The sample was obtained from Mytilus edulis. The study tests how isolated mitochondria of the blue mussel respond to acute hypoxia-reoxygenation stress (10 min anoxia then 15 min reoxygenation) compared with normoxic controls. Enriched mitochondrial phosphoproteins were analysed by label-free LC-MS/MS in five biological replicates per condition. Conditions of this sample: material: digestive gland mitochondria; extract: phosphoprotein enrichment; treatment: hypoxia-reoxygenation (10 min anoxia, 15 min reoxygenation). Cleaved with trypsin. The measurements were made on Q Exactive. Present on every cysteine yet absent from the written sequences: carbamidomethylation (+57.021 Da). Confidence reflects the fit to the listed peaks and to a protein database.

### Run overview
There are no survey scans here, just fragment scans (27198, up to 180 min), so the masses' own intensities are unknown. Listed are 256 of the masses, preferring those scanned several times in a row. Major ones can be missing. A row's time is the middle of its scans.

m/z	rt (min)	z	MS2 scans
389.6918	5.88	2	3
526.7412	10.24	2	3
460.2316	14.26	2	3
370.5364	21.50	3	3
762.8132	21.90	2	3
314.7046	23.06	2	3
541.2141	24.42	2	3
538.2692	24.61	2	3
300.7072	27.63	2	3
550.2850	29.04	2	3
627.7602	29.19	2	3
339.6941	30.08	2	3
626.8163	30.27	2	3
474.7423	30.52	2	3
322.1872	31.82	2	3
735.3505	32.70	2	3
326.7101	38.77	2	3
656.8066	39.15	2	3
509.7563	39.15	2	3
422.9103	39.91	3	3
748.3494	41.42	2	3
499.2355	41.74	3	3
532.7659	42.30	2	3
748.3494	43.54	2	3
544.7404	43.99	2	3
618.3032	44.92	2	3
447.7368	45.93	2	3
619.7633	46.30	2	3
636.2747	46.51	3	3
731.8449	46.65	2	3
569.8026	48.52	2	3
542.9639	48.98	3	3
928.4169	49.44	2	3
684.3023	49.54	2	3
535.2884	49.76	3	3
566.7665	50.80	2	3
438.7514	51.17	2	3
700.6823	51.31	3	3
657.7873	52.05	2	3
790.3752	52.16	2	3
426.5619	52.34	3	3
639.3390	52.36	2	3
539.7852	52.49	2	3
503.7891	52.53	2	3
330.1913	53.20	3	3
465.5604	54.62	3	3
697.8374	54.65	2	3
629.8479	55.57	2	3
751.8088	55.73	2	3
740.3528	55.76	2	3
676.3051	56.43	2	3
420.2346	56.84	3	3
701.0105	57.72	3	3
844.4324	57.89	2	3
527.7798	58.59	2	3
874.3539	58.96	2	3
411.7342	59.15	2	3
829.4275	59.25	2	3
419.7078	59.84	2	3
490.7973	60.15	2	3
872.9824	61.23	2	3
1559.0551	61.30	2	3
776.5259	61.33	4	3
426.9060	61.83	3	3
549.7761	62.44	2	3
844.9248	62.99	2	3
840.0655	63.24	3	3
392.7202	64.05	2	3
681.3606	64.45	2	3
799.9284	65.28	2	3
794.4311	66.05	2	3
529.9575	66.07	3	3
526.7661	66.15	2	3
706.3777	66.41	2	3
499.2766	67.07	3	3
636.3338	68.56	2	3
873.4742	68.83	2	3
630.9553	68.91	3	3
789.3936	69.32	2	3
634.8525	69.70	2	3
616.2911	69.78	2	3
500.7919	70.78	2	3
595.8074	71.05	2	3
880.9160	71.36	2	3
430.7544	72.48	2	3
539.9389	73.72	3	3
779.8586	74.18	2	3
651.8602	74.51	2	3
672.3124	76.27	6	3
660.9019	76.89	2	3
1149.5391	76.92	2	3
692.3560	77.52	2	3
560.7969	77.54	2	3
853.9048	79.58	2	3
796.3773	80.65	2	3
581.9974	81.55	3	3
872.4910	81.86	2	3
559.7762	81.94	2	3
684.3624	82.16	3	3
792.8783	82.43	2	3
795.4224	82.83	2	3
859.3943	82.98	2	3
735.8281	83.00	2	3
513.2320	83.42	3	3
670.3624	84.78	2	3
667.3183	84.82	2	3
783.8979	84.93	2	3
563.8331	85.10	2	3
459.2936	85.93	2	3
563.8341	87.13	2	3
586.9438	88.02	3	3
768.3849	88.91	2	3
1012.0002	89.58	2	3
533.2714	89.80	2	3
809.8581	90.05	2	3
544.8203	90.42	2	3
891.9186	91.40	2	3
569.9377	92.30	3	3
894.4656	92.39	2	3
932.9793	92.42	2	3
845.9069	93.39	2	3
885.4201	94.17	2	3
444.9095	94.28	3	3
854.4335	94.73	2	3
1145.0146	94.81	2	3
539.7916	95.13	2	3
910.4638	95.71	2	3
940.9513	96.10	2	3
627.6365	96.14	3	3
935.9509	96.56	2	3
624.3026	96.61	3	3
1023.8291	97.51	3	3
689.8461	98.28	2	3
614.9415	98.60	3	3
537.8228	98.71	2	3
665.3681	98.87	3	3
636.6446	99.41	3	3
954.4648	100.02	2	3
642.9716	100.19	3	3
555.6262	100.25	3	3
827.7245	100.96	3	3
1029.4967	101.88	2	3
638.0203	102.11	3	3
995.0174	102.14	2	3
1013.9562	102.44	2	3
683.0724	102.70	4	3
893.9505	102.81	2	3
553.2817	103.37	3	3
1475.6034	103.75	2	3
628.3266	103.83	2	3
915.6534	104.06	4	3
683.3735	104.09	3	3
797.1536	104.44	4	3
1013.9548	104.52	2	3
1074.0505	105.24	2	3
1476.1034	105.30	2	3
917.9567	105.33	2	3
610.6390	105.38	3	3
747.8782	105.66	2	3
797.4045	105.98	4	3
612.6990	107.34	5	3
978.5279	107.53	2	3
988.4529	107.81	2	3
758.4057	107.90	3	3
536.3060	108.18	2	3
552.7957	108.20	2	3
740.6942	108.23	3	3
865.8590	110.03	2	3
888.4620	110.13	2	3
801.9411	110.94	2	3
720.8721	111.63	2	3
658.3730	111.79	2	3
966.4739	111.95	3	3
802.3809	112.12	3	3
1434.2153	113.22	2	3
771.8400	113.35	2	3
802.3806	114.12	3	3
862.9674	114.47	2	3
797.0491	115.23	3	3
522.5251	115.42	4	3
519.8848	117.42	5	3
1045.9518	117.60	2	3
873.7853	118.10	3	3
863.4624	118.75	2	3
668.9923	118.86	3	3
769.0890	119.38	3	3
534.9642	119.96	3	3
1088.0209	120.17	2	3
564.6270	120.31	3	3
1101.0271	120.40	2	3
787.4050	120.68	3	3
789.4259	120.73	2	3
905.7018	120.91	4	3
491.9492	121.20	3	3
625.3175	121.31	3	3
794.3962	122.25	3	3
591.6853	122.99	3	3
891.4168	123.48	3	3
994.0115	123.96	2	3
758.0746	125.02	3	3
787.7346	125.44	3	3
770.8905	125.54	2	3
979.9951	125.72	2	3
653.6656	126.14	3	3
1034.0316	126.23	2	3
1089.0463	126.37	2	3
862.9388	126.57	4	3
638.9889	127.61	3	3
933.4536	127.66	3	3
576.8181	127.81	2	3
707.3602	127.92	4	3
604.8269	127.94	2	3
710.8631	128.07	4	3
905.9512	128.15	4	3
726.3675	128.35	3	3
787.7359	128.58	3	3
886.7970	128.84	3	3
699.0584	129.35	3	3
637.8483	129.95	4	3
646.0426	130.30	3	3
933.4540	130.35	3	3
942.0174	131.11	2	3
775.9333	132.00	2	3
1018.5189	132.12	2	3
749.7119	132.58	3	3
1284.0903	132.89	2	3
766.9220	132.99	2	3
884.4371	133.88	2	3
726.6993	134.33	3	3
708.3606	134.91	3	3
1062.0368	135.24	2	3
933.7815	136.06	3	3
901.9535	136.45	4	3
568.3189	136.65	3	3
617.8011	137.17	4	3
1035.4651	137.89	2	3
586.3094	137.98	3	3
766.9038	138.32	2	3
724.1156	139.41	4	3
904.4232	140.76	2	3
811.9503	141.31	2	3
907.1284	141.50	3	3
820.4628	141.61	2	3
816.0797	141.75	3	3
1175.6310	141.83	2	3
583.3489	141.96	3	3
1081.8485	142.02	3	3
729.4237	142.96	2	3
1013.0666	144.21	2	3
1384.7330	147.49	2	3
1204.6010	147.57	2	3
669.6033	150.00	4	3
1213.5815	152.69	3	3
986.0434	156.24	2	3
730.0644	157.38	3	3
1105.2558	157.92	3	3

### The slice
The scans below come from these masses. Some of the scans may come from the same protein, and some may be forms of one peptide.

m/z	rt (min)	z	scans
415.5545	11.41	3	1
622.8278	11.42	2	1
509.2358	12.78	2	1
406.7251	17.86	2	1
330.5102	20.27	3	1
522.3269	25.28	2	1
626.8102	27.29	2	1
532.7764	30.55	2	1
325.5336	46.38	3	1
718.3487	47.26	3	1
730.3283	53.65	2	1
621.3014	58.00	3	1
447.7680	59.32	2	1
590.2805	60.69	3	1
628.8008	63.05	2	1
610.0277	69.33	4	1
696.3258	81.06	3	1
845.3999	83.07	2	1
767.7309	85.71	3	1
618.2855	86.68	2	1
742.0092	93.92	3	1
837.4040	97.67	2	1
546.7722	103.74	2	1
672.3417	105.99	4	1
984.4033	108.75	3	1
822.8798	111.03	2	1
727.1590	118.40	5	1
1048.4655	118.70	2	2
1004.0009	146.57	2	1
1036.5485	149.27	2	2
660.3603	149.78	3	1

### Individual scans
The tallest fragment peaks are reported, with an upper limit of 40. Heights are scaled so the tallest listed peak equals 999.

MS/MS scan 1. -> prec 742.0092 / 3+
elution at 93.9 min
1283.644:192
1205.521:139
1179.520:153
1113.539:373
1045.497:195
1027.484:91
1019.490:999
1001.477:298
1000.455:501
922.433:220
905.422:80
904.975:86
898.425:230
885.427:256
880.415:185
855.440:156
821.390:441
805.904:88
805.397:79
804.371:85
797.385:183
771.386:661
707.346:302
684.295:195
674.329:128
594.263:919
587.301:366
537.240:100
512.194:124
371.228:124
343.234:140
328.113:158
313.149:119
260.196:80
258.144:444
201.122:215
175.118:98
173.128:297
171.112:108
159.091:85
First choice: KDGYGYLTFCPTNLGTTCR (99%)
Protein: E2.7.3.3 (MEDL_17600, A0A8S3R8F7)
Ion assignments: 171.11 (LG internal); 175.12 (y1); 313.15 (PTN internal); 537.24 (y4); 594.26 (y5); 684.30 (b6); 707.35 (y6); 797.39 (b7); 804.37 (y7-NH3); 821.39 (y7); 880.42 (b8-H2O); 898.43 (b8); 922.43 (y8); 1001.48 (y9-H2O); 1019.49 (y9); 1027.48 (b9-H2O); 1045.50 (b9); 1179.52 (y10); 1205.52 (b10)

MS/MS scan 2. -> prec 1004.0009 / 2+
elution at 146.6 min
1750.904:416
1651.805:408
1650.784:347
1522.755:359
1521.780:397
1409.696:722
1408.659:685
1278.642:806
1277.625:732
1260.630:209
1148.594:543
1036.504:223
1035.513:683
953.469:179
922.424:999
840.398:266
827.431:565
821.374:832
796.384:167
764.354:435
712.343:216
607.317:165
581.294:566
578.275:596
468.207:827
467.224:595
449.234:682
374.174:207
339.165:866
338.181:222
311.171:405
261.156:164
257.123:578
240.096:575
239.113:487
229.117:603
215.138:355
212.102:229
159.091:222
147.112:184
First choice: QQVELMELITGWETSNK isolated at M+1 (99%)
Protein: Phospholipid scramblase (MEDL_26942, A0A8S3S7P0)
Ion assignments: 147.11 (y1); 159.09 (imm. W); 215.14 (IT internal); 229.12 (VE internal); 239.11 (b2-H2O); 240.10 (b2-NH3); 257.12 (b2); 261.16 (y2); 338.18 (b3-H2O); 339.17 (b3-NH3); 374.17 (ELM internal); 449.23 (y4); 467.22 (b4-H2O); 468.21 (b4-NH3); 578.28 (y5); 581.29 (b5-NH3); 712.34 (b6-NH3); 764.35 (y6); 821.37 (y7); 840.40 (b7-H2O); 922.42 (y8); 953.47 (b8-H2O); 1035.51 (y9); 1148.59 (y10); 1277.63 (y11); 1408.66 (y12); 1521.78 (y13); 1650.78 (y14)

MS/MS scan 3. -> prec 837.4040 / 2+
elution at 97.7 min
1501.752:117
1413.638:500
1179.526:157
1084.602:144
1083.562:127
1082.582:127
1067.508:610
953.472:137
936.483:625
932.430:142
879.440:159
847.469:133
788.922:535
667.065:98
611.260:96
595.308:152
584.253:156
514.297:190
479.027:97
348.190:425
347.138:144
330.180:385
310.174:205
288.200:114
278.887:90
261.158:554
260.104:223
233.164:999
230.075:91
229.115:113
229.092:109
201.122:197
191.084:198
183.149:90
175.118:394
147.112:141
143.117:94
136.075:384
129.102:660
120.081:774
First choice: FISMQMGGNLGEVYK (99%)
Protein: E2.7.3.3 (MEDL_17600, A0A8S3R8F7)
Ion assignments: 120.08 (imm. F); 129.10 (y1-H2O); 136.08 (imm. Y); 147.11 (y1); 201.12 (IS internal); 229.09 (GGN internal); 229.12 (EV internal); 233.16 (a2); 260.10 (MQ internal); 261.16 (b2); 310.17 (y2); 330.18 (b3-H2O); 347.14 (SMQ internal); 348.19 (b3); 595.31 (y5); 879.44 (y8); 936.48 (y9); 1067.51 (y10); 1413.64 (y13)

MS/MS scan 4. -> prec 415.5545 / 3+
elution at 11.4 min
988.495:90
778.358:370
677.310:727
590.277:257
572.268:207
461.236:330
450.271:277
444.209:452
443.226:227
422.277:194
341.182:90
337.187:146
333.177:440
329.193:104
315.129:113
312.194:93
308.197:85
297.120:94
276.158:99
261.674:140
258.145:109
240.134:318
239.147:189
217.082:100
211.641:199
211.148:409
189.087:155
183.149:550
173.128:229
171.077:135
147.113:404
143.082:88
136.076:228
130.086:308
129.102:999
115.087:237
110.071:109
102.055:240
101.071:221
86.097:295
First choice: QKPITSEQGEK (99%)
Protein: CDC42 (MEDL_28410, A0A8S3S230)
Ion assignments: 86.10 (imm. L/I); 101.07 (a1); 102.06 (imm. E); 129.10 (y1-H2O); 130.09 (y1-NH3); 147.11 (y1); 171.08 (TS-H2O internal); 189.09 (TS internal); 217.08 (SE internal); 239.15 (b2-H2O); 240.13 (b2-NH3); 258.15 (y2-H2O); 276.16 (y2); 297.12 (EQG-H2O internal); 312.19 (PIT internal); 315.13 (EQG internal); 333.18 (y3); 337.19 (b3-NH3); 443.23 (y4-H2O); 444.21 (y4-NH3); 450.27 (b4-NH3); 461.24 (y4); 572.27 (y5-H2O); 590.28 (y5); 677.31 (y6); 778.36 (y7); 988.50 (y9)

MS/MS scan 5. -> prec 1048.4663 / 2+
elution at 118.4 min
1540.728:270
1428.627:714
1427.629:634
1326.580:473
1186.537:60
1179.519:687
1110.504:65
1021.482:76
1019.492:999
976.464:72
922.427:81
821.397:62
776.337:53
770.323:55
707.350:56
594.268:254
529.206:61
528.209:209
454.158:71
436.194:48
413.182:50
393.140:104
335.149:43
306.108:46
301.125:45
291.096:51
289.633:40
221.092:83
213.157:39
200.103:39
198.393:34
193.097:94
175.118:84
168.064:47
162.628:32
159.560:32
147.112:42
Against scan 1, the neutral mass is about 128.09 Da lighter. Recurring here: that scan's y1, y5, y6, y7, y8, y9 and y10. Moved by the same mass: that scan's b8 to 770.32 (b7 here).
First choice: DGYGYLTFCPTNLGTTCR (99%)
Protein: E2.7.3.3 (MEDL_17600, A0A8S3R8F7)
Ion assignments: 175.12 (y1); 193.10 (GY-CO internal); 221.09 (GY internal); 335.15 (y2); 393.14 (b4); 436.19 (y3); 594.27 (y5); 707.35 (y6); 770.32 (b7); 821.40 (y7); 922.43 (y8); 1019.49 (y9); 1179.52 (y10); 1326.58 (y11); 1427.63 (y12); 1428.63 (y12 13C); 1540.73 (y13)

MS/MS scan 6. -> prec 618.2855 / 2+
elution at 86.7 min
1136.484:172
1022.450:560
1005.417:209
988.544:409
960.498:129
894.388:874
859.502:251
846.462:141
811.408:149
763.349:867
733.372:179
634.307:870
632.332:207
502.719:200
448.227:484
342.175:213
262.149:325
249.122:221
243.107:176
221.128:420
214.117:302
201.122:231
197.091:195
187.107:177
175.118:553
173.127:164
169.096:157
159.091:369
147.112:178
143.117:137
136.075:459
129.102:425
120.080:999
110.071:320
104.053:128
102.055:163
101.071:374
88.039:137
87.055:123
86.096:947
First choice: VNQMEWWSR (99%)
Protein: Nuclear migration protein nudC (MEDL_232, A0A8S3PMK0)
Ion assignments: 87.06 (imm. N); 101.07 (imm. Q); 102.06 (imm. E); 104.05 (imm. M); 159.09 (imm. W); 175.12 (y1); 197.09 (b2-NH3); 214.12 (b2); 243.11 (NQ internal); 262.15 (y2); 342.18 (b3); 448.23 (y3); 502.72 (y7-H2O++); 634.31 (y4); 763.35 (y5); 894.39 (y6); 1005.42 (y7-NH3); 1022.45 (y7); 1136.48 (y8)

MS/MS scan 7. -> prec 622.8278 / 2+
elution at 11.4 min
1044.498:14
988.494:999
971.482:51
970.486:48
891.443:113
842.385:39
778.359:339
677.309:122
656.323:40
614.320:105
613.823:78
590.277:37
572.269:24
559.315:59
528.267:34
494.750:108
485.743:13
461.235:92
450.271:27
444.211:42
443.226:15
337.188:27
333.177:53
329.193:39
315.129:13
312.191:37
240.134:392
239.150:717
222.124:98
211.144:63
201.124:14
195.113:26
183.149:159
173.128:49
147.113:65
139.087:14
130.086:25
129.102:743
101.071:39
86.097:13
The same neutral mass as scan 4, at another charge and at about the same time. The peaks in common include scan 4's y1, y3, y4, y5, y6, y7 and y9.
First choice: QKPITSEQGEK (99%)
Protein: CDC42 (MEDL_28410, A0A8S3S230)
Ion assignments: 86.10 (imm. L/I); 101.07 (a1); 129.10 (y1-H2O); 130.09 (y1-NH3); 147.11 (y1); 183.15 (PI-CO internal); 211.14 (PI internal); 239.15 (b2-H2O); 240.13 (b2-NH3); 312.19 (PIT internal); 315.13 (EQG internal); 333.18 (y3); 337.19 (b3-NH3); 443.23 (y4-H2O); 444.21 (y4-NH3); 450.27 (b4-NH3); 461.24 (y4); 485.74 (y9-H2O++); 494.75 (y9++); 528.27 (PITSE internal); 572.27 (y5-H2O); 590.28 (y5); 613.82 (precursor-H2O++); 614.32 (precursor-NH3++); 656.32 (PITSEQ internal); 677.31 (y6); 778.36 (y7); 891.44 (y8); 970.49 (y9-H2O); 971.48 (y9-H2O 13C); 988.49 (y9)

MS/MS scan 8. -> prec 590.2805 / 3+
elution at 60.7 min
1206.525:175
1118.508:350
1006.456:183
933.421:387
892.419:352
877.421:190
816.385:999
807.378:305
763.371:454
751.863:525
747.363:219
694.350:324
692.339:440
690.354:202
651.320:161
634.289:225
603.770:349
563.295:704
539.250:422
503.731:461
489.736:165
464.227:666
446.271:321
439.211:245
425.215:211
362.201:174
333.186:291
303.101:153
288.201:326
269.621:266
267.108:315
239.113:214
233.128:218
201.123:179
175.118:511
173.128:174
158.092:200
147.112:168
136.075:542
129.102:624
First choice: QAADYGIGTETIASESR (55%) / DLLQCLKCSNQFDK (10%)
Another sequence also explains some of the peaks.
Protein: Uncharacterized protein (MEDL_536, A0A8S3PMZ9), if the peptide is right
Ion assignments for the leading candidate: 136.08 (imm. Y); 158.09 (y1-NH3); 175.12 (y1); 692.34 (y13++); 877.42 (b9); 892.42 (y8); 1006.46 (b10)

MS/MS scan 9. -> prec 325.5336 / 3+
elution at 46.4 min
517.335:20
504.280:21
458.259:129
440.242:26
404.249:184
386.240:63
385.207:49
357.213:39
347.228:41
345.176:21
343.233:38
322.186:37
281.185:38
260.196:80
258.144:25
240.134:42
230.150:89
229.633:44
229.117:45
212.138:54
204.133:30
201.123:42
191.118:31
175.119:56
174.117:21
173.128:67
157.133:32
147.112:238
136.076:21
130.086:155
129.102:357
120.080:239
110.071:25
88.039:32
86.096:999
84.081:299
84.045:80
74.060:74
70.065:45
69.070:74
First choice: TKIDIGSIK (99%)
Protein: Large ribosomal subunit protein eL6 (MEDL_52327, A0A8S3U1X6)
Ion assignments: 74.06 (y1++); 84.08 (imm. K-NH3); 86.10 (imm. L/I); 88.04 (imm. D); 129.10 (y1-H2O); 130.09 (y1-NH3); 147.11 (y1); 173.13 (SI-CO internal); 174.12 (y3++); 201.12 (SI internal); 212.14 (b2-H2O); 229.12 (ID internal); 229.63 (b4++); 230.15 (b2); 240.13 (IGS-H2O internal); 258.14 (IGS internal); 260.20 (y2); 343.23 (b3); 347.23 (y3); 357.21 (KID internal); 386.24 (y4-H2O); 404.25 (y4); 458.26 (b4); 517.34 (y5)

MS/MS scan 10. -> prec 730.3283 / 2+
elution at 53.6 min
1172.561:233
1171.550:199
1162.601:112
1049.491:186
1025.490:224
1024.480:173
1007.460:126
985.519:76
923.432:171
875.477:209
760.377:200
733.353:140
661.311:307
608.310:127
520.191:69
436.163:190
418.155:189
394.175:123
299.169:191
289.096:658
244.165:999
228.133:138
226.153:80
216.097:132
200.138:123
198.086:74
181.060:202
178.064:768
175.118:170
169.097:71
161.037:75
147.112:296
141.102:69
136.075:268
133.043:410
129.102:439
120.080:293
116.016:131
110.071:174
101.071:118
First choice: CQFTYVSQSDPK (99%)
Protein: START domain-containing protein 10 (MEDL_27937, A0A8S3S0A9)
Ion assignments: 101.07 (imm. Q); 120.08 (imm. F); 129.10 (y1-H2O); 133.04 (a1); 136.08 (imm. Y); 147.11 (y1); 198.09 (SQ-H2O internal); 216.10 (SQ internal); 226.15 (y2-H2O); 244.17 (y2); 289.10 (b2); 418.16 (b3-H2O); 436.16 (b3); 520.19 (b4-NH3); 661.31 (y6); 760.38 (y7); 923.43 (y8); 1007.46 (y9-NH3); 1024.48 (y9); 1171.55 (y10); 1172.56 (y10 13C)

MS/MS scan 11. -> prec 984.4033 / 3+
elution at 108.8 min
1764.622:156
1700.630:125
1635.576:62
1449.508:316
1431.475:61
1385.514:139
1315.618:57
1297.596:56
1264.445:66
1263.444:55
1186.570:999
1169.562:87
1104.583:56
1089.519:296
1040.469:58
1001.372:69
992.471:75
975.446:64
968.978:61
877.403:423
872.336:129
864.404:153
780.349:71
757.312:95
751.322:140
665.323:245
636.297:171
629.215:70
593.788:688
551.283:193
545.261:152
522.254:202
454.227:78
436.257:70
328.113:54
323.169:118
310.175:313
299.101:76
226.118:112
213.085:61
First choice: no reliable match
Seems to contain ions of: KPDDWDDEM[Oxidation]DGEWEPPQIDNPDYK/3 at m/z 984.07, with 310.18 (y2); 522.25 (y4); 636.30 (y5); 751.32 (y6); 757.31 (b6); 864.40 (y7); 872.34 (b7); 992.47 (y8); 1089.52 (y9); 1186.57 (y10); 1263.44 (b10); 1315.62 (y11); 1449.51 (b12); 1764.62 (b14)

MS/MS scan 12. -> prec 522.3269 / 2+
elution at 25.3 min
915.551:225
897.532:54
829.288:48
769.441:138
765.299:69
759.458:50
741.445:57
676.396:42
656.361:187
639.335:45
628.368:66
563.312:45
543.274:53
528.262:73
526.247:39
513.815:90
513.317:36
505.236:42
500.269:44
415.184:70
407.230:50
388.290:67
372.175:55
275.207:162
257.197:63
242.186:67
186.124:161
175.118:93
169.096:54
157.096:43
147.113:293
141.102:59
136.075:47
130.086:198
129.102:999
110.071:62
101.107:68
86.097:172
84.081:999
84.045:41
First choice: KGVEEIIKK (99%)
Protein: E2.7.3.3 (MEDL_17600, A0A8S3R8F7)
Ion assignments: 84.05 (imm. E-H2O); 84.08 (imm. K-NH3); 86.10 (imm. L/I); 101.11 (a1); 129.10 (y1-H2O); 130.09 (y1-NH3); 147.11 (y1); 157.10 (GV internal); 169.10 (b2-NH3); 186.12 (b2); 242.19 (IK internal); 257.20 (a3); 275.21 (y2); 372.18 (EEI internal); 388.29 (y3); 415.18 (GVEE internal); 513.32 (precursor-H2O++); 513.82 (precursor-NH3++); 526.25 (b5-NH3); 543.27 (b5); 628.37 (a6); 639.34 (b6-NH3); 656.36 (b6); 741.45 (y6-H2O); 759.46 (y6); 769.44 (b7); 897.53 (b8); 915.55 (y8)

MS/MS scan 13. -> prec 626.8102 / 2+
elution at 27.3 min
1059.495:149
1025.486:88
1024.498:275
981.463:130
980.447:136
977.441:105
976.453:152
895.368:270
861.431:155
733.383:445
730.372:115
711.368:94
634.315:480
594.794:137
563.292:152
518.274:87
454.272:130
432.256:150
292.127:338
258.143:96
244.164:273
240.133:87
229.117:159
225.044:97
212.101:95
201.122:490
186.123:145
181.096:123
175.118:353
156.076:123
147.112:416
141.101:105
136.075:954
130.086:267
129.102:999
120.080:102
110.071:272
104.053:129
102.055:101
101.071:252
First choice: EVYQVSDERK (98%)
Protein: Large ribosomal subunit protein eL6 (MEDL_52327, A0A8S3U1X6)
Ion assignments: 101.07 (imm. Q); 102.06 (a1); 129.10 (y1-H2O); 130.09 (y1-NH3); 136.08 (imm. Y); 147.11 (y1); 201.12 (a2); 229.12 (b2); 292.13 (YQ internal); 432.26 (y3); 634.32 (y5); 733.38 (y6); 861.43 (y7); 1024.50 (y8)

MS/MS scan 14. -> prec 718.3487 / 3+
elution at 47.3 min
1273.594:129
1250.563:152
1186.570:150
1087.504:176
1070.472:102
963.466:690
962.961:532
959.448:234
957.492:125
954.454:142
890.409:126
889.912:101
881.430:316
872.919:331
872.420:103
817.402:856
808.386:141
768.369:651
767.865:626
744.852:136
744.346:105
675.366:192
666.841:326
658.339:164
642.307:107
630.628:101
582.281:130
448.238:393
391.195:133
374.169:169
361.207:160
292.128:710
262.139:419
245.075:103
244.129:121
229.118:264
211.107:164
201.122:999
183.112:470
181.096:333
First choice: EVYQVSDERKEDQVSVDK (99%)
Protein: Large ribosomal subunit protein eL6 (MEDL_52327, A0A8S3U1X6)
Ion assignments: 201.12 (a2); 211.11 (b2-H2O); 229.12 (b2); 244.13 (y2-H2O); 245.08 (DE internal); 262.14 (y2); 292.13 (YQ internal); 361.21 (y3); 374.17 (b3-H2O); 391.20 (VYQ internal); 448.24 (y4); 642.31 (y16+++); 658.34 (y6-NH3); 666.84 (y11++); 675.37 (y6); 767.87 (y13++); 768.37 (y13++ 13C); 817.40 (y14++); 872.42 (y15-H2O++); 872.92 (y15-NH3++); 881.43 (y15++); 954.45 (y16-NH3++); 962.96 (y16++); 963.47 (y16++ 13C)

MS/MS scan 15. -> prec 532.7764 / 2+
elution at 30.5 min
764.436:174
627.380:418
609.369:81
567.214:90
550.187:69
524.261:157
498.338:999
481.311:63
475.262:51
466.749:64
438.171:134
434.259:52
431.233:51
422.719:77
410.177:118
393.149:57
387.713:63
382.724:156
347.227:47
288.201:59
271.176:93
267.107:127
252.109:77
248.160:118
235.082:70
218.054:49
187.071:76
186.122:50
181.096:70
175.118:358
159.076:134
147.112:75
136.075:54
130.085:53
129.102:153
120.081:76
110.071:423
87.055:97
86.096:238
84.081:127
First choice: DANHEPILR (99%)
Protein: Phospholipid scramblase (MEDL_26942, A0A8S3S7P0)
Ion assignments: 86.10 (imm. L/I); 87.06 (imm. N); 110.07 (imm. H); 159.08 (a2); 175.12 (y1); 187.07 (b2); 252.11 (NH internal); 267.11 (HE internal); 271.18 (y2-NH3); 288.20 (y2); 382.72 (y6++); 410.18 (a4); 431.23 (y7-NH3++); 438.17 (b4); 466.75 (y8-NH3++); 475.26 (y8++); 481.31 (y4-NH3); 498.34 (y4); 524.26 (precursor-NH3++); 550.19 (b5-NH3); 567.21 (b5); 609.37 (y5-H2O); 627.38 (y5); 764.44 (y6)

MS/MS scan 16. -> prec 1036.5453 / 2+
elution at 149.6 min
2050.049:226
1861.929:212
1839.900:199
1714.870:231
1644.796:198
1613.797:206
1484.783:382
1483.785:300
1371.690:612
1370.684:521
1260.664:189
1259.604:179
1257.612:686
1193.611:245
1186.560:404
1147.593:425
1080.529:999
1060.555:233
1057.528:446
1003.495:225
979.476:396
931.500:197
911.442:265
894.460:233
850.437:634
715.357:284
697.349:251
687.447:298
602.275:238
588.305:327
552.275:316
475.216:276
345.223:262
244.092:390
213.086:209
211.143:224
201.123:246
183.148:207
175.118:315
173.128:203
First choice: LPFTEILAEYSLAYDAVR isolated at M+1 (90%)
Protein: Guanylate cyclase (MEDL_20073, A0A8S3RGD5)
Ion assignments: 175.12 (y1); 183.15 (a2); 211.14 (b2); 345.22 (y3); 475.22 (PFTE internal); 588.31 (b5); 894.46 (y8); 1057.53 (y9); 1186.56 (y10); 1257.61 (y11); 1370.68 (y12); 1371.69 (y12 13C); 1483.79 (y13); 1484.78 (y13 13C)

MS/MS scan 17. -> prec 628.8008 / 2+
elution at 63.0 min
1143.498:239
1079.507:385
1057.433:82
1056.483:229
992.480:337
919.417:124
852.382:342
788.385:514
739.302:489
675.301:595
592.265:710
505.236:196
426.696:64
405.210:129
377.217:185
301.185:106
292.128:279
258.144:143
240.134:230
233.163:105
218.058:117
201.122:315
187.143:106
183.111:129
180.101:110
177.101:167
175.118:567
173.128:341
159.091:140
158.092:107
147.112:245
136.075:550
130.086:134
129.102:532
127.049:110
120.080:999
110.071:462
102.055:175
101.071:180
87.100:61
First choice: ISGFLM[Oxidation]STNDR (99%)
Protein: PrlC (MEDL_1095, A0A8S3PS05)
Ion assignments: 120.08 (imm. F); 158.09 (y1-NH3); 173.13 (a2); 175.12 (y1); 183.11 (b2-H2O); 201.12 (b2); 240.13 (b3-H2O); 258.14 (b3); 292.13 (SGF internal); 377.22 (a4); 405.21 (b4); 426.70 (y7++); 505.24 (y4); 592.27 (y5); 675.30 (y6-CH4SO); 739.30 (y6); 788.39 (y7-CH4SO); 852.38 (y7); 992.48 (y9-CH4SO); 1056.48 (y9); 1079.51 (y10-CH4SO); 1143.50 (y10)

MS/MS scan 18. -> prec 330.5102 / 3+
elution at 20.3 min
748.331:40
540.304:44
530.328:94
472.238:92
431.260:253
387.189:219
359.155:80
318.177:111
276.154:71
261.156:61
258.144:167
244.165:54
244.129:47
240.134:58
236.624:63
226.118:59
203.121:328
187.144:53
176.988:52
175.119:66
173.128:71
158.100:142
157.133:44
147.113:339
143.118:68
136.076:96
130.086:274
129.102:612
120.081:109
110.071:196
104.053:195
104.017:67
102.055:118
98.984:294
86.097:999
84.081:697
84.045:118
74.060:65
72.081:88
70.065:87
First choice: LKDDLEEK (80%)
Protein: Tropomyosin (MEDL_61074, A0A8S3V3P1), if the peptide is right
Ion assignments: 74.06 (y1++); 84.05 (imm. E-H2O); 84.08 (imm. K-NH3); 86.10 (imm. L/I); 102.06 (imm. E); 129.10 (y1-H2O); 130.09 (y1-NH3); 147.11 (y1); 236.62 (b4++); 258.14 (y2-H2O); 276.15 (y2); 359.16 (KDD internal); 387.19 (y3-H2O); 472.24 (b4); 748.33 (y6)

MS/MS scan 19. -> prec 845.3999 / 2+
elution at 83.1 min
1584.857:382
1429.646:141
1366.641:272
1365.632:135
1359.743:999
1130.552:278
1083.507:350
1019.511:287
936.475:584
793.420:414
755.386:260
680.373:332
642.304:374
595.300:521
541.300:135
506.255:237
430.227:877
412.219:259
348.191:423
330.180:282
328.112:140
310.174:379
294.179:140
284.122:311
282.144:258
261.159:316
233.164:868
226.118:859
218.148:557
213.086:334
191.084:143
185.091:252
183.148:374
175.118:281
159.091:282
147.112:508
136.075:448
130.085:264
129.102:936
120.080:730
Against scan 3, the neutral mass is about 15.99 Da heavier. Shared peaks include scan 3's b2, b3, y1, y2, y5 and y9. Moved by the same mass: that scan's y10 to 1083.51, y13 to 1429.65.
First choice: FISMQM[Oxidation]GGNLGEVYK (99%)
Protein: E2.7.3.3 (MEDL_17600, A0A8S3R8F7)
Ion assignments: 120.08 (imm. F); 129.10 (y1-H2O); 130.09 (y1-NH3); 136.08 (imm. Y); 147.11 (y1); 233.16 (a2); 261.16 (b2); 310.17 (y2); 330.18 (b3-H2O); 348.19 (b3); 595.30 (y5); 936.48 (y9); 1019.51 (y10-CH4SO); 1083.51 (y10); 1429.65 (y13)

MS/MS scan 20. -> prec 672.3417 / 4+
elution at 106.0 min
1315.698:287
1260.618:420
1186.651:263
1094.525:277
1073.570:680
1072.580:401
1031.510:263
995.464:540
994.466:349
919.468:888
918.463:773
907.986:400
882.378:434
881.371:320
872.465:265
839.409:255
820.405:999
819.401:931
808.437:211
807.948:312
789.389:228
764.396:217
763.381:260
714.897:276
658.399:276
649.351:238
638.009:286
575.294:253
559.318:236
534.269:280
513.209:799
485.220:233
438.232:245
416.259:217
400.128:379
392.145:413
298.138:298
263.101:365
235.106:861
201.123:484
First choice: SIDFEVQLDKHITQLEDVHYQK isolated at M+1 (85%) / SIDFEVQ[Deamidated]LDKHITQLEDVHYQK (5%)
The extra dalton could be deamidation or an isotope peak.
Protein: PrlC (MEDL_1095, A0A8S3PS05)
Ion assignments for the leading candidate: 201.12 (b2); 298.14 (b3-H2O); 438.23 (y3); 575.29 (y4); 789.39 (y6); 1031.51 (y8); 1260.62 (y10)

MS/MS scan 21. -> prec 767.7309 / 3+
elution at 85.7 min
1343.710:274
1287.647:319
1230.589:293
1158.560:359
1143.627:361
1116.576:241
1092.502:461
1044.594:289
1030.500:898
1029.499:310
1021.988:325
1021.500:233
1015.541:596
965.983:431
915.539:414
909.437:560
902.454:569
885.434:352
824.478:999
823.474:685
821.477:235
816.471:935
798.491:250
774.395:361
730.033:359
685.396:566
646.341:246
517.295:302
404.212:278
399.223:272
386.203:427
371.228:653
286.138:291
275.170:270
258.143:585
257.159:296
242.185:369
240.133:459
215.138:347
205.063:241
First choice: IKEITDEEAEKIQQEIEQK (99%)
Protein: Nuclear migration protein nudC (MEDL_232, A0A8S3PMK0)
Ion assignments: 215.14 (IT internal); 242.19 (b2); 257.16 (y2-H2O); 258.14 (y2-NH3); 275.17 (y2); 371.23 (b3); 386.20 (y3-H2O); 404.21 (y3); 517.30 (y4); 646.34 (y5); 730.03 (y18+++); 774.40 (y6); 885.43 (y7-NH3); 902.45 (y7); 909.44 (y15++); 965.98 (y16++); 1015.54 (y8); 1021.50 (y17-H2O++); 1021.99 (y17-NH3++); 1029.50 (b9); 1030.50 (y17++); 1143.63 (y9); 1343.71 (y11)

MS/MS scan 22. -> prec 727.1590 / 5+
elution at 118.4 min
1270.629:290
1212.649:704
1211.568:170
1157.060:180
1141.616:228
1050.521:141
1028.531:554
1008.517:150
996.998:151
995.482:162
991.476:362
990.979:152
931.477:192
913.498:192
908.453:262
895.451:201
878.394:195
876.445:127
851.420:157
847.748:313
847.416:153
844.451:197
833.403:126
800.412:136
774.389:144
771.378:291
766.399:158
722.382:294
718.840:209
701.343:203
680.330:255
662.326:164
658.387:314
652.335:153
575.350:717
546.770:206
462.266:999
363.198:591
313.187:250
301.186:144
First choice: VDTINHPKPDFGDISKLDFGDIDPSGEM[Oxidation]IVSTR (90%)
Protein: E2.7.3.3 (MEDL_17600, A0A8S3R8F7)
Ion assignments: 363.20 (y3); 462.27 (y4); 546.77 (y10++); 575.35 (y5); 652.34 (b12-H2O++); 658.39 (y6-CH4SO); 662.33 (b6-H2O); 680.33 (b6); 718.84 (b13++); 722.38 (y6); 771.38 (b21+++); 833.40 (y7-H2O); 844.45 (y8-CH4SO); 847.42 (b23+++); 847.75 (b23+++ 13C); 851.42 (y7); 908.45 (y8); 931.48 (y9-CH4SO); 995.48 (y9); 997.00 (b18++); 1028.53 (y10-CH4SO); 1270.63 (b23++)

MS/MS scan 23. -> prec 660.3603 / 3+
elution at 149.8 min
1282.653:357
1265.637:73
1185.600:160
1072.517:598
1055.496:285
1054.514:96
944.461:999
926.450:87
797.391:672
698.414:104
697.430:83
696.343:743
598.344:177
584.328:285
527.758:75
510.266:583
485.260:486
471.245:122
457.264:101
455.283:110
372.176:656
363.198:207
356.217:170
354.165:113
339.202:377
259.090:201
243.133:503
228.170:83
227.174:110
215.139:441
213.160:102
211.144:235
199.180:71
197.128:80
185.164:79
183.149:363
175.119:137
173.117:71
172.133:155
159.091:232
First choice: IEEILVPLQFTWFTSR (99%)
Protein: PrlC (MEDL_1095, A0A8S3PS05)
Ion assignments: 159.09 (imm. W); 175.12 (y1); 183.15 (PL-CO internal); 185.16 (LV-CO internal); 197.13 (VP internal); 199.18 (IL-CO internal); 211.14 (PL internal); 213.16 (LV internal); 215.14 (a2); 227.17 (IL internal); 243.13 (b2); 259.09 (EE internal); 339.20 (PLQ internal); 354.17 (b3-H2O); 356.22 (EIL internal); 363.20 (y3); 372.18 (b3); 455.28 (EILV internal); 457.26 (a4); 485.26 (b4); 510.27 (y4); 527.76 (y8-H2O++); 598.34 (b5); 696.34 (y5); 797.39 (y6); 926.45 (y7-H2O); 944.46 (y7); 1054.51 (y8-H2O); 1055.50 (y8-NH3); 1072.52 (y8); 1185.60 (y9); 1265.64 (y10-NH3); 1282.65 (y10)

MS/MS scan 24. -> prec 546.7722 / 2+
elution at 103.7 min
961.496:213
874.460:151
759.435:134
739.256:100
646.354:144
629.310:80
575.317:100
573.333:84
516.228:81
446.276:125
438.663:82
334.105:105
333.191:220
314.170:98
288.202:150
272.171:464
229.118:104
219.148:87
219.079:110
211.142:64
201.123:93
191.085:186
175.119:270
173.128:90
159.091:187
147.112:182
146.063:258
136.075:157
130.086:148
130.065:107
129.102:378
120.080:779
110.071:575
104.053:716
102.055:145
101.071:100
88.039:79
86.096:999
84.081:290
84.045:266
First choice: MSDLAELWK (99%)
Protein: E2.7.3.3 (MEDL_17600, A0A8S3R8F7)
Ion assignments: 84.05 (imm. E-H2O); 84.08 (imm. K-NH3); 86.10 (imm. L/I); 88.04 (imm. D); 102.06 (imm. E); 104.05 (imm. M); 129.10 (y1-H2O); 130.09 (y1-NH3); 147.11 (y1); 159.09 (imm. W); 191.09 (a2); 201.12 (DL-CO internal); 219.08 (b2); 229.12 (DL internal); 314.17 (LAE internal); 333.19 (y2); 334.11 (b3); 446.28 (y3); 575.32 (y4); 646.35 (y5); 759.44 (y6); 874.46 (y7); 961.50 (y8)

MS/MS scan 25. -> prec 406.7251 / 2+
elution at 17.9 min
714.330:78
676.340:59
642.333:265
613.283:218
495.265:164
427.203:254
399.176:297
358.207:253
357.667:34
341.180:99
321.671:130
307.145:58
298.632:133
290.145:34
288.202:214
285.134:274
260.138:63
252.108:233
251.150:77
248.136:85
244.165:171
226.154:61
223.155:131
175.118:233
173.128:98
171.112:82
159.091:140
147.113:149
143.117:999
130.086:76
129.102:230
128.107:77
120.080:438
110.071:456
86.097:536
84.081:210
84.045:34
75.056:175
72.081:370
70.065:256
First choice: GIFHNPK (99%)
Protein: E2.7.3.3 (MEDL_17600, A0A8S3R8F7)
Ion assignments: 70.07 (imm. P); 84.08 (imm. K-NH3); 86.10 (imm. L/I); 110.07 (imm. H); 120.08 (imm. F); 129.10 (y1-H2O); 130.09 (y1-NH3); 143.12 (a2); 147.11 (y1); 171.11 (b2); 226.15 (y2-H2O); 244.17 (y2); 248.14 (y4++); 252.11 (HN internal); 285.13 (FH internal); 321.67 (y5++); 341.18 (y3-NH3); 358.21 (y3); 399.18 (FHN internal); 495.27 (y4); 642.33 (y5)

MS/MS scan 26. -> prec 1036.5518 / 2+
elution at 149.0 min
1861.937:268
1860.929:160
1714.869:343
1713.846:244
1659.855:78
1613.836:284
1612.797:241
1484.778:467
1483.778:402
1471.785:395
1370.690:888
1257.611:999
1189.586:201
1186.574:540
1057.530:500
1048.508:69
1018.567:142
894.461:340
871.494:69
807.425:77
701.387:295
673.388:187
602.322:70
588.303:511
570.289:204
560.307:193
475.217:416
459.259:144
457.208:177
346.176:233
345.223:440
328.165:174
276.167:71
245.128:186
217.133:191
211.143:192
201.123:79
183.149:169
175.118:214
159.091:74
First choice: LPFTEILAEYSLAYDAVR isolated at M+1 (90%)
Protein: Guanylate cyclase (MEDL_20073, A0A8S3RGD5)
Ion assignments: 175.12 (y1); 183.15 (a2); 201.12 (SL internal); 211.14 (b2); 217.13 (PF-CO internal); 245.13 (PF internal); 328.17 (PFT-H2O internal); 345.22 (y3); 346.18 (PFT internal); 459.26 (b4); 475.22 (PFTE internal); 560.31 (a5); 570.29 (b5-H2O); 588.30 (b5); 673.39 (a6); 701.39 (b6); 807.43 (y7); 894.46 (y8); 1057.53 (y9); 1186.57 (y10); 1257.61 (y11); 1370.69 (y12); 1483.78 (y13); 1484.78 (y13 13C); 1612.80 (y14); 1713.85 (y15); 1860.93 (y16); 1861.94 (y16 13C)

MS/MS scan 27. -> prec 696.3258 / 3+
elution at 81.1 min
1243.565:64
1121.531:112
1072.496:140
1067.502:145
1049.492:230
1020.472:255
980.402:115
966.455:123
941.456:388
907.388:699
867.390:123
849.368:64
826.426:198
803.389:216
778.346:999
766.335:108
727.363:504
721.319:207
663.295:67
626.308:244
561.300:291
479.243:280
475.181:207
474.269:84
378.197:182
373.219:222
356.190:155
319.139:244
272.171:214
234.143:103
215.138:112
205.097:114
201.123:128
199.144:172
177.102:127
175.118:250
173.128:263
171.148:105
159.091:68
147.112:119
First choice: SIKPDFDYTLEGCSTPTR (99%)
Protein: Exocyst complex component 7 (MEDL_54941, A0A8S3UAF4)
Ion assignments: 173.13 (a2); 175.12 (y1); 201.12 (b2); 215.14 (TL internal); 356.19 (y3-NH3); 373.22 (y3); 474.27 (y4); 475.18 (PDFD internal); 561.30 (y5); 721.32 (y6); 778.35 (y7); 803.39 (b7); 849.37 (b15-NH3++); 907.39 (y8); 966.46 (b8); 1020.47 (y9); 1049.49 (b9-H2O); 1067.50 (b9); 1121.53 (y10)

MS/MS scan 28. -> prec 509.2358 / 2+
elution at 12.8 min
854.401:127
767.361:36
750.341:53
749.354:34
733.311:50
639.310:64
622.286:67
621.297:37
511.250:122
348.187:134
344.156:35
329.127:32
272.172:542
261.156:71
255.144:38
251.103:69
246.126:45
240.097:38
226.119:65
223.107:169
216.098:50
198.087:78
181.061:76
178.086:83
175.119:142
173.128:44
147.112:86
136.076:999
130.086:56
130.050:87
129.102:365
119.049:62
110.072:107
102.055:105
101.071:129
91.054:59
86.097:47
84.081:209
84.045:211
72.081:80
First choice: YSQQYSNK (99%)
Protein: OST3 (MEDL_50647, A0A8S3TX74)
Ion assignments: 84.05 (imm. Q-NH3); 84.08 (imm. K-NH3); 101.07 (imm. Q); 129.10 (y1-H2O); 130.09 (y1-NH3); 136.08 (imm. Y); 147.11 (y1); 198.09 (SQ-H2O internal); 216.10 (SQ internal); 223.11 (a2); 251.10 (b2); 261.16 (y2); 344.16 (SQQ internal); 348.19 (y3); 511.25 (y4); 621.30 (y5-H2O); 622.29 (y5-NH3); 639.31 (y5); 749.35 (y6-H2O); 750.34 (y6-NH3); 767.36 (y6); 854.40 (y7)

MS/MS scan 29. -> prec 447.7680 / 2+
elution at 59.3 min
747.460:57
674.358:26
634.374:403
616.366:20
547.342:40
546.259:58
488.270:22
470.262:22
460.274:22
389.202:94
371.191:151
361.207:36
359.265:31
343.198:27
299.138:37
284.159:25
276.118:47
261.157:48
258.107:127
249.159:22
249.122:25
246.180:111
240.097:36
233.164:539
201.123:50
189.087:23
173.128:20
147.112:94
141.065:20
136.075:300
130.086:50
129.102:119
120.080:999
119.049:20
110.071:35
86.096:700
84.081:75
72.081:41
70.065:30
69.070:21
First choice: FISTSLVK (99%)
Protein: PrlC (MEDL_1095, A0A8S3PS05)
Ion assignments: 72.08 (imm. V); 84.08 (imm. K-NH3); 86.10 (imm. L/I); 120.08 (imm. F); 129.10 (y1-H2O); 130.09 (y1-NH3); 147.11 (y1); 173.13 (IS-CO internal); 189.09 (ST internal); 201.12 (IS internal); 233.16 (a2); 246.18 (y2); 258.11 (STS-H2O internal); 261.16 (b2); 276.12 (STS internal); 359.27 (y3); 389.20 (ISTS internal); 547.34 (y5); 616.37 (y6-H2O); 634.37 (y6); 747.46 (y7)

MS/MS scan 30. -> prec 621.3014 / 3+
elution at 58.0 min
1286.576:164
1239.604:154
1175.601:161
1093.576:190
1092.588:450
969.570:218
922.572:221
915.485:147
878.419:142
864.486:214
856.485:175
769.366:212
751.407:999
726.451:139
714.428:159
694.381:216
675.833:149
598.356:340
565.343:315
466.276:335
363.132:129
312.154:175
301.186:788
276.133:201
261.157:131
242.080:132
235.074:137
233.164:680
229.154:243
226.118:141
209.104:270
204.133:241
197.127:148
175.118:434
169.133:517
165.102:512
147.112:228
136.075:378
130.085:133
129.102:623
First choice: FISM[Oxidation]QM[Oxidation]GGNLGEVYKR (99%)
Protein: E2.7.3.3 (MEDL_17600, A0A8S3R8F7)
Ion assignments: 136.08 (imm. Y); 175.12 (y1); 233.16 (a2); 261.16 (b2); 363.13 (SM[Oxidation]Q internal); 466.28 (y3); 565.34 (y4); 675.83 (y12-NH3++); 694.38 (y5); 751.41 (y6); 864.49 (y7); 1092.59 (y10); 1239.60 (y11)

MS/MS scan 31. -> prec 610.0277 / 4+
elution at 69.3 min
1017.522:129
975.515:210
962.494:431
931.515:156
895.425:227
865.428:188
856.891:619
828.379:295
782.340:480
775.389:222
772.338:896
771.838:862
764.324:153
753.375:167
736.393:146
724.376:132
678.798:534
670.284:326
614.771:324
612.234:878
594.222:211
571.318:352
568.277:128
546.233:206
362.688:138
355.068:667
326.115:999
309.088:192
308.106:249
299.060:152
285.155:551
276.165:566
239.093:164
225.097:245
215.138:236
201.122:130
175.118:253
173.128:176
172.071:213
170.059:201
First choice: SHGDTNIGLWQQCTDRYETR (99%)
Protein: Uncharacterized protein (MEDL_17939, A0A8S3R9C1)
Ion assignments: 175.12 (y1); 225.10 (b2); 276.17 (y2); 285.16 (NIG internal); 362.69 (y5++); 594.22 (b6-H2O); 612.23 (b6); 614.77 (y9++); 670.28 (y10-NH3++); 678.80 (y10++); 724.38 (y5); 764.32 (b8-H2O); 771.84 (y11++); 772.34 (y11++ 13C); 782.34 (b8); 828.38 (y12++); 856.89 (y13++); 895.43 (b9)

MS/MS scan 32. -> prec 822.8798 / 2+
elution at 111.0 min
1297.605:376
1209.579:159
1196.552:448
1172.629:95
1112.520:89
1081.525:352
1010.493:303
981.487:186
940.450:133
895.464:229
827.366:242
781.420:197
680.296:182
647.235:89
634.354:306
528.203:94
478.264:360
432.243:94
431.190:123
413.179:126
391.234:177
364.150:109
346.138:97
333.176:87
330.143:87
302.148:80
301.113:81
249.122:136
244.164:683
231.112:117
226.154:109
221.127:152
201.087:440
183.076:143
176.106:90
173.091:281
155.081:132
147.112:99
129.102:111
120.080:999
First choice: EAFTDADNFGVSFPK (99%)
Protein: Phospholipid scramblase (MEDL_26942, A0A8S3S7P0)
Ion assignments: 120.08 (imm. F); 129.10 (y1-H2O); 147.11 (y1); 173.09 (a2); 183.08 (b2-H2O); 201.09 (b2); 221.13 (FT-CO internal); 226.15 (y2-H2O); 231.11 (FT-H2O internal); 244.16 (y2); 249.12 (FT internal); 301.11 (ADN internal); 330.14 (b3-H2O); 346.14 (FTD-H2O internal); 364.15 (FTD internal); 391.23 (y3); 431.19 (b4-H2O); 478.26 (y4); 634.35 (y6); 781.42 (y7); 895.46 (y8); 1010.49 (y9); 1081.53 (y10); 1196.55 (y11); 1297.61 (y12)

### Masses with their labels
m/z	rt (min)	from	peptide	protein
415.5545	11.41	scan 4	QKPITSEQGEK	CDC42 (A0A8S3S230)
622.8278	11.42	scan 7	QKPITSEQGEK	CDC42 (A0A8S3S230)
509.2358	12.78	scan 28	YSQQYSNK	OST3 (A0A8S3TX74)
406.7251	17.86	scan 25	GIFHNPK	E2.7.3.3 (A0A8S3R8F7)
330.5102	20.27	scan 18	LKDDLEEK (uncertain)	Tropomyosin (A0A8S3V3P1), if the peptide is right
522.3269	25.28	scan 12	KGVEEIIKK	E2.7.3.3 (A0A8S3R8F7)
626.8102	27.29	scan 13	EVYQVSDERK	Large ribosomal subunit protein eL6 (A0A8S3U1X6)
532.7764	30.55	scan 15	DANHEPILR	Phospholipid scramblase (A0A8S3S7P0)
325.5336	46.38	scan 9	TKIDIGSIK	Large ribosomal subunit protein eL6 (A0A8S3U1X6)
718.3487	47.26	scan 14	EVYQVSDERKEDQVSVDK	Large ribosomal subunit protein eL6 (A0A8S3U1X6)
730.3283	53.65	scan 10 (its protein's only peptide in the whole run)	CQFTYVSQSDPK	START domain-containing protein 10 (A0A8S3S0A9) (rests on one peptide)
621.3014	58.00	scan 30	FISM[Oxidation]QM[Oxidation]GGNLGEVYKR	E2.7.3.3 (A0A8S3R8F7)
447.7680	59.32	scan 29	FISTSLVK	PrlC (A0A8S3PS05)
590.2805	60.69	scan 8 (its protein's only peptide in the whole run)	QAADYGIGTETIASESR (uncertain)	Uncharacterized protein (A0A8S3PMZ9), if the peptide is right (rests on one peptide)
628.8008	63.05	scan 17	ISGFLM[Oxidation]STNDR	PrlC (A0A8S3PS05)
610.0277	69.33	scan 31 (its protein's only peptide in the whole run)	SHGDTNIGLWQQCTDRYETR	Uncharacterized protein (A0A8S3R9C1) (rests on one peptide)
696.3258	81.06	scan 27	SIKPDFDYTLEGCSTPTR	Exocyst complex component 7 (A0A8S3UAF4)
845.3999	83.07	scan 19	FISMQM[Oxidation]GGNLGEVYK	E2.7.3.3 (A0A8S3R8F7)
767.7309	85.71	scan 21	IKEITDEEAEKIQQEIEQK	Nuclear migration protein nudC (A0A8S3PMK0)
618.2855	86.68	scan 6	VNQMEWWSR	Nuclear migration protein nudC (A0A8S3PMK0)
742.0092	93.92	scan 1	KDGYGYLTFCPTNLGTTCR	E2.7.3.3 (A0A8S3R8F7)
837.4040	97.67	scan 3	FISMQMGGNLGEVYK	E2.7.3.3 (A0A8S3R8F7)
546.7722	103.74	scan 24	MSDLAELWK	E2.7.3.3 (A0A8S3R8F7)
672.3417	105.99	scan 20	SIDFEVQLDKHITQLEDVHYQK isolated at M+1	PrlC (A0A8S3PS05)
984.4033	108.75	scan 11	unknown	-
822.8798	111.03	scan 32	EAFTDADNFGVSFPK	Phospholipid scramblase (A0A8S3S7P0)
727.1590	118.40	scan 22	VDTINHPKPDFGDISKLDFGDIDPSGEM[Oxidation]IVSTR	E2.7.3.3 (A0A8S3R8F7)
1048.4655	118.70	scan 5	DGYGYLTFCPTNLGTTCR	E2.7.3.3 (A0A8S3R8F7)
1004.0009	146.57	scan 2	QQVELMELITGWETSNK isolated at M+1	Phospholipid scramblase (A0A8S3S7P0)
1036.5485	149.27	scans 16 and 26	LPFTEILAEYSLAYDAVR isolated at M+1	Guanylate cyclase (A0A8S3RGD5)
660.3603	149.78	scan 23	IEEILVPLQFTWFTSR	PrlC (A0A8S3PS05)

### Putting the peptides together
- Scans 1, 3, 5, 12, 19, 22, 24, 25 and 30: 8 peptides of E2.7.3.3 (MEDL_17600, A0A8S3R8F7). These scans cover residues 1-9, 89-121, 206-212, 227-242, 259-277 and 340-348 of its 352 residues.
- Scans 2, 15 and 32: 3 peptides of Phospholipid scramblase (MEDL_26942, A0A8S3S7P0). These scans cover residues 124-140, 238-246 and 289-303 of its 334 residues.
- Scans 6 and 21: 2 peptides of Nuclear migration protein nudC (MEDL_232, A0A8S3PMK0). These scans cover residues 105-123 and 250-258 of its 333 residues.
- Scans 9, 13 and 14: 3 peptides of Large ribosomal subunit protein eL6 (MEDL_52327, A0A8S3U1X6). These scans cover residues 118-126 and 157-174 of its 210 residues.
- Scans 17, 20, 23 and 29: 4 peptides of PrlC (MEDL_1095, A0A8S3PS05). These scans cover residues 90-111, 120-135, 171-178 and 207-217 of its 415 residues.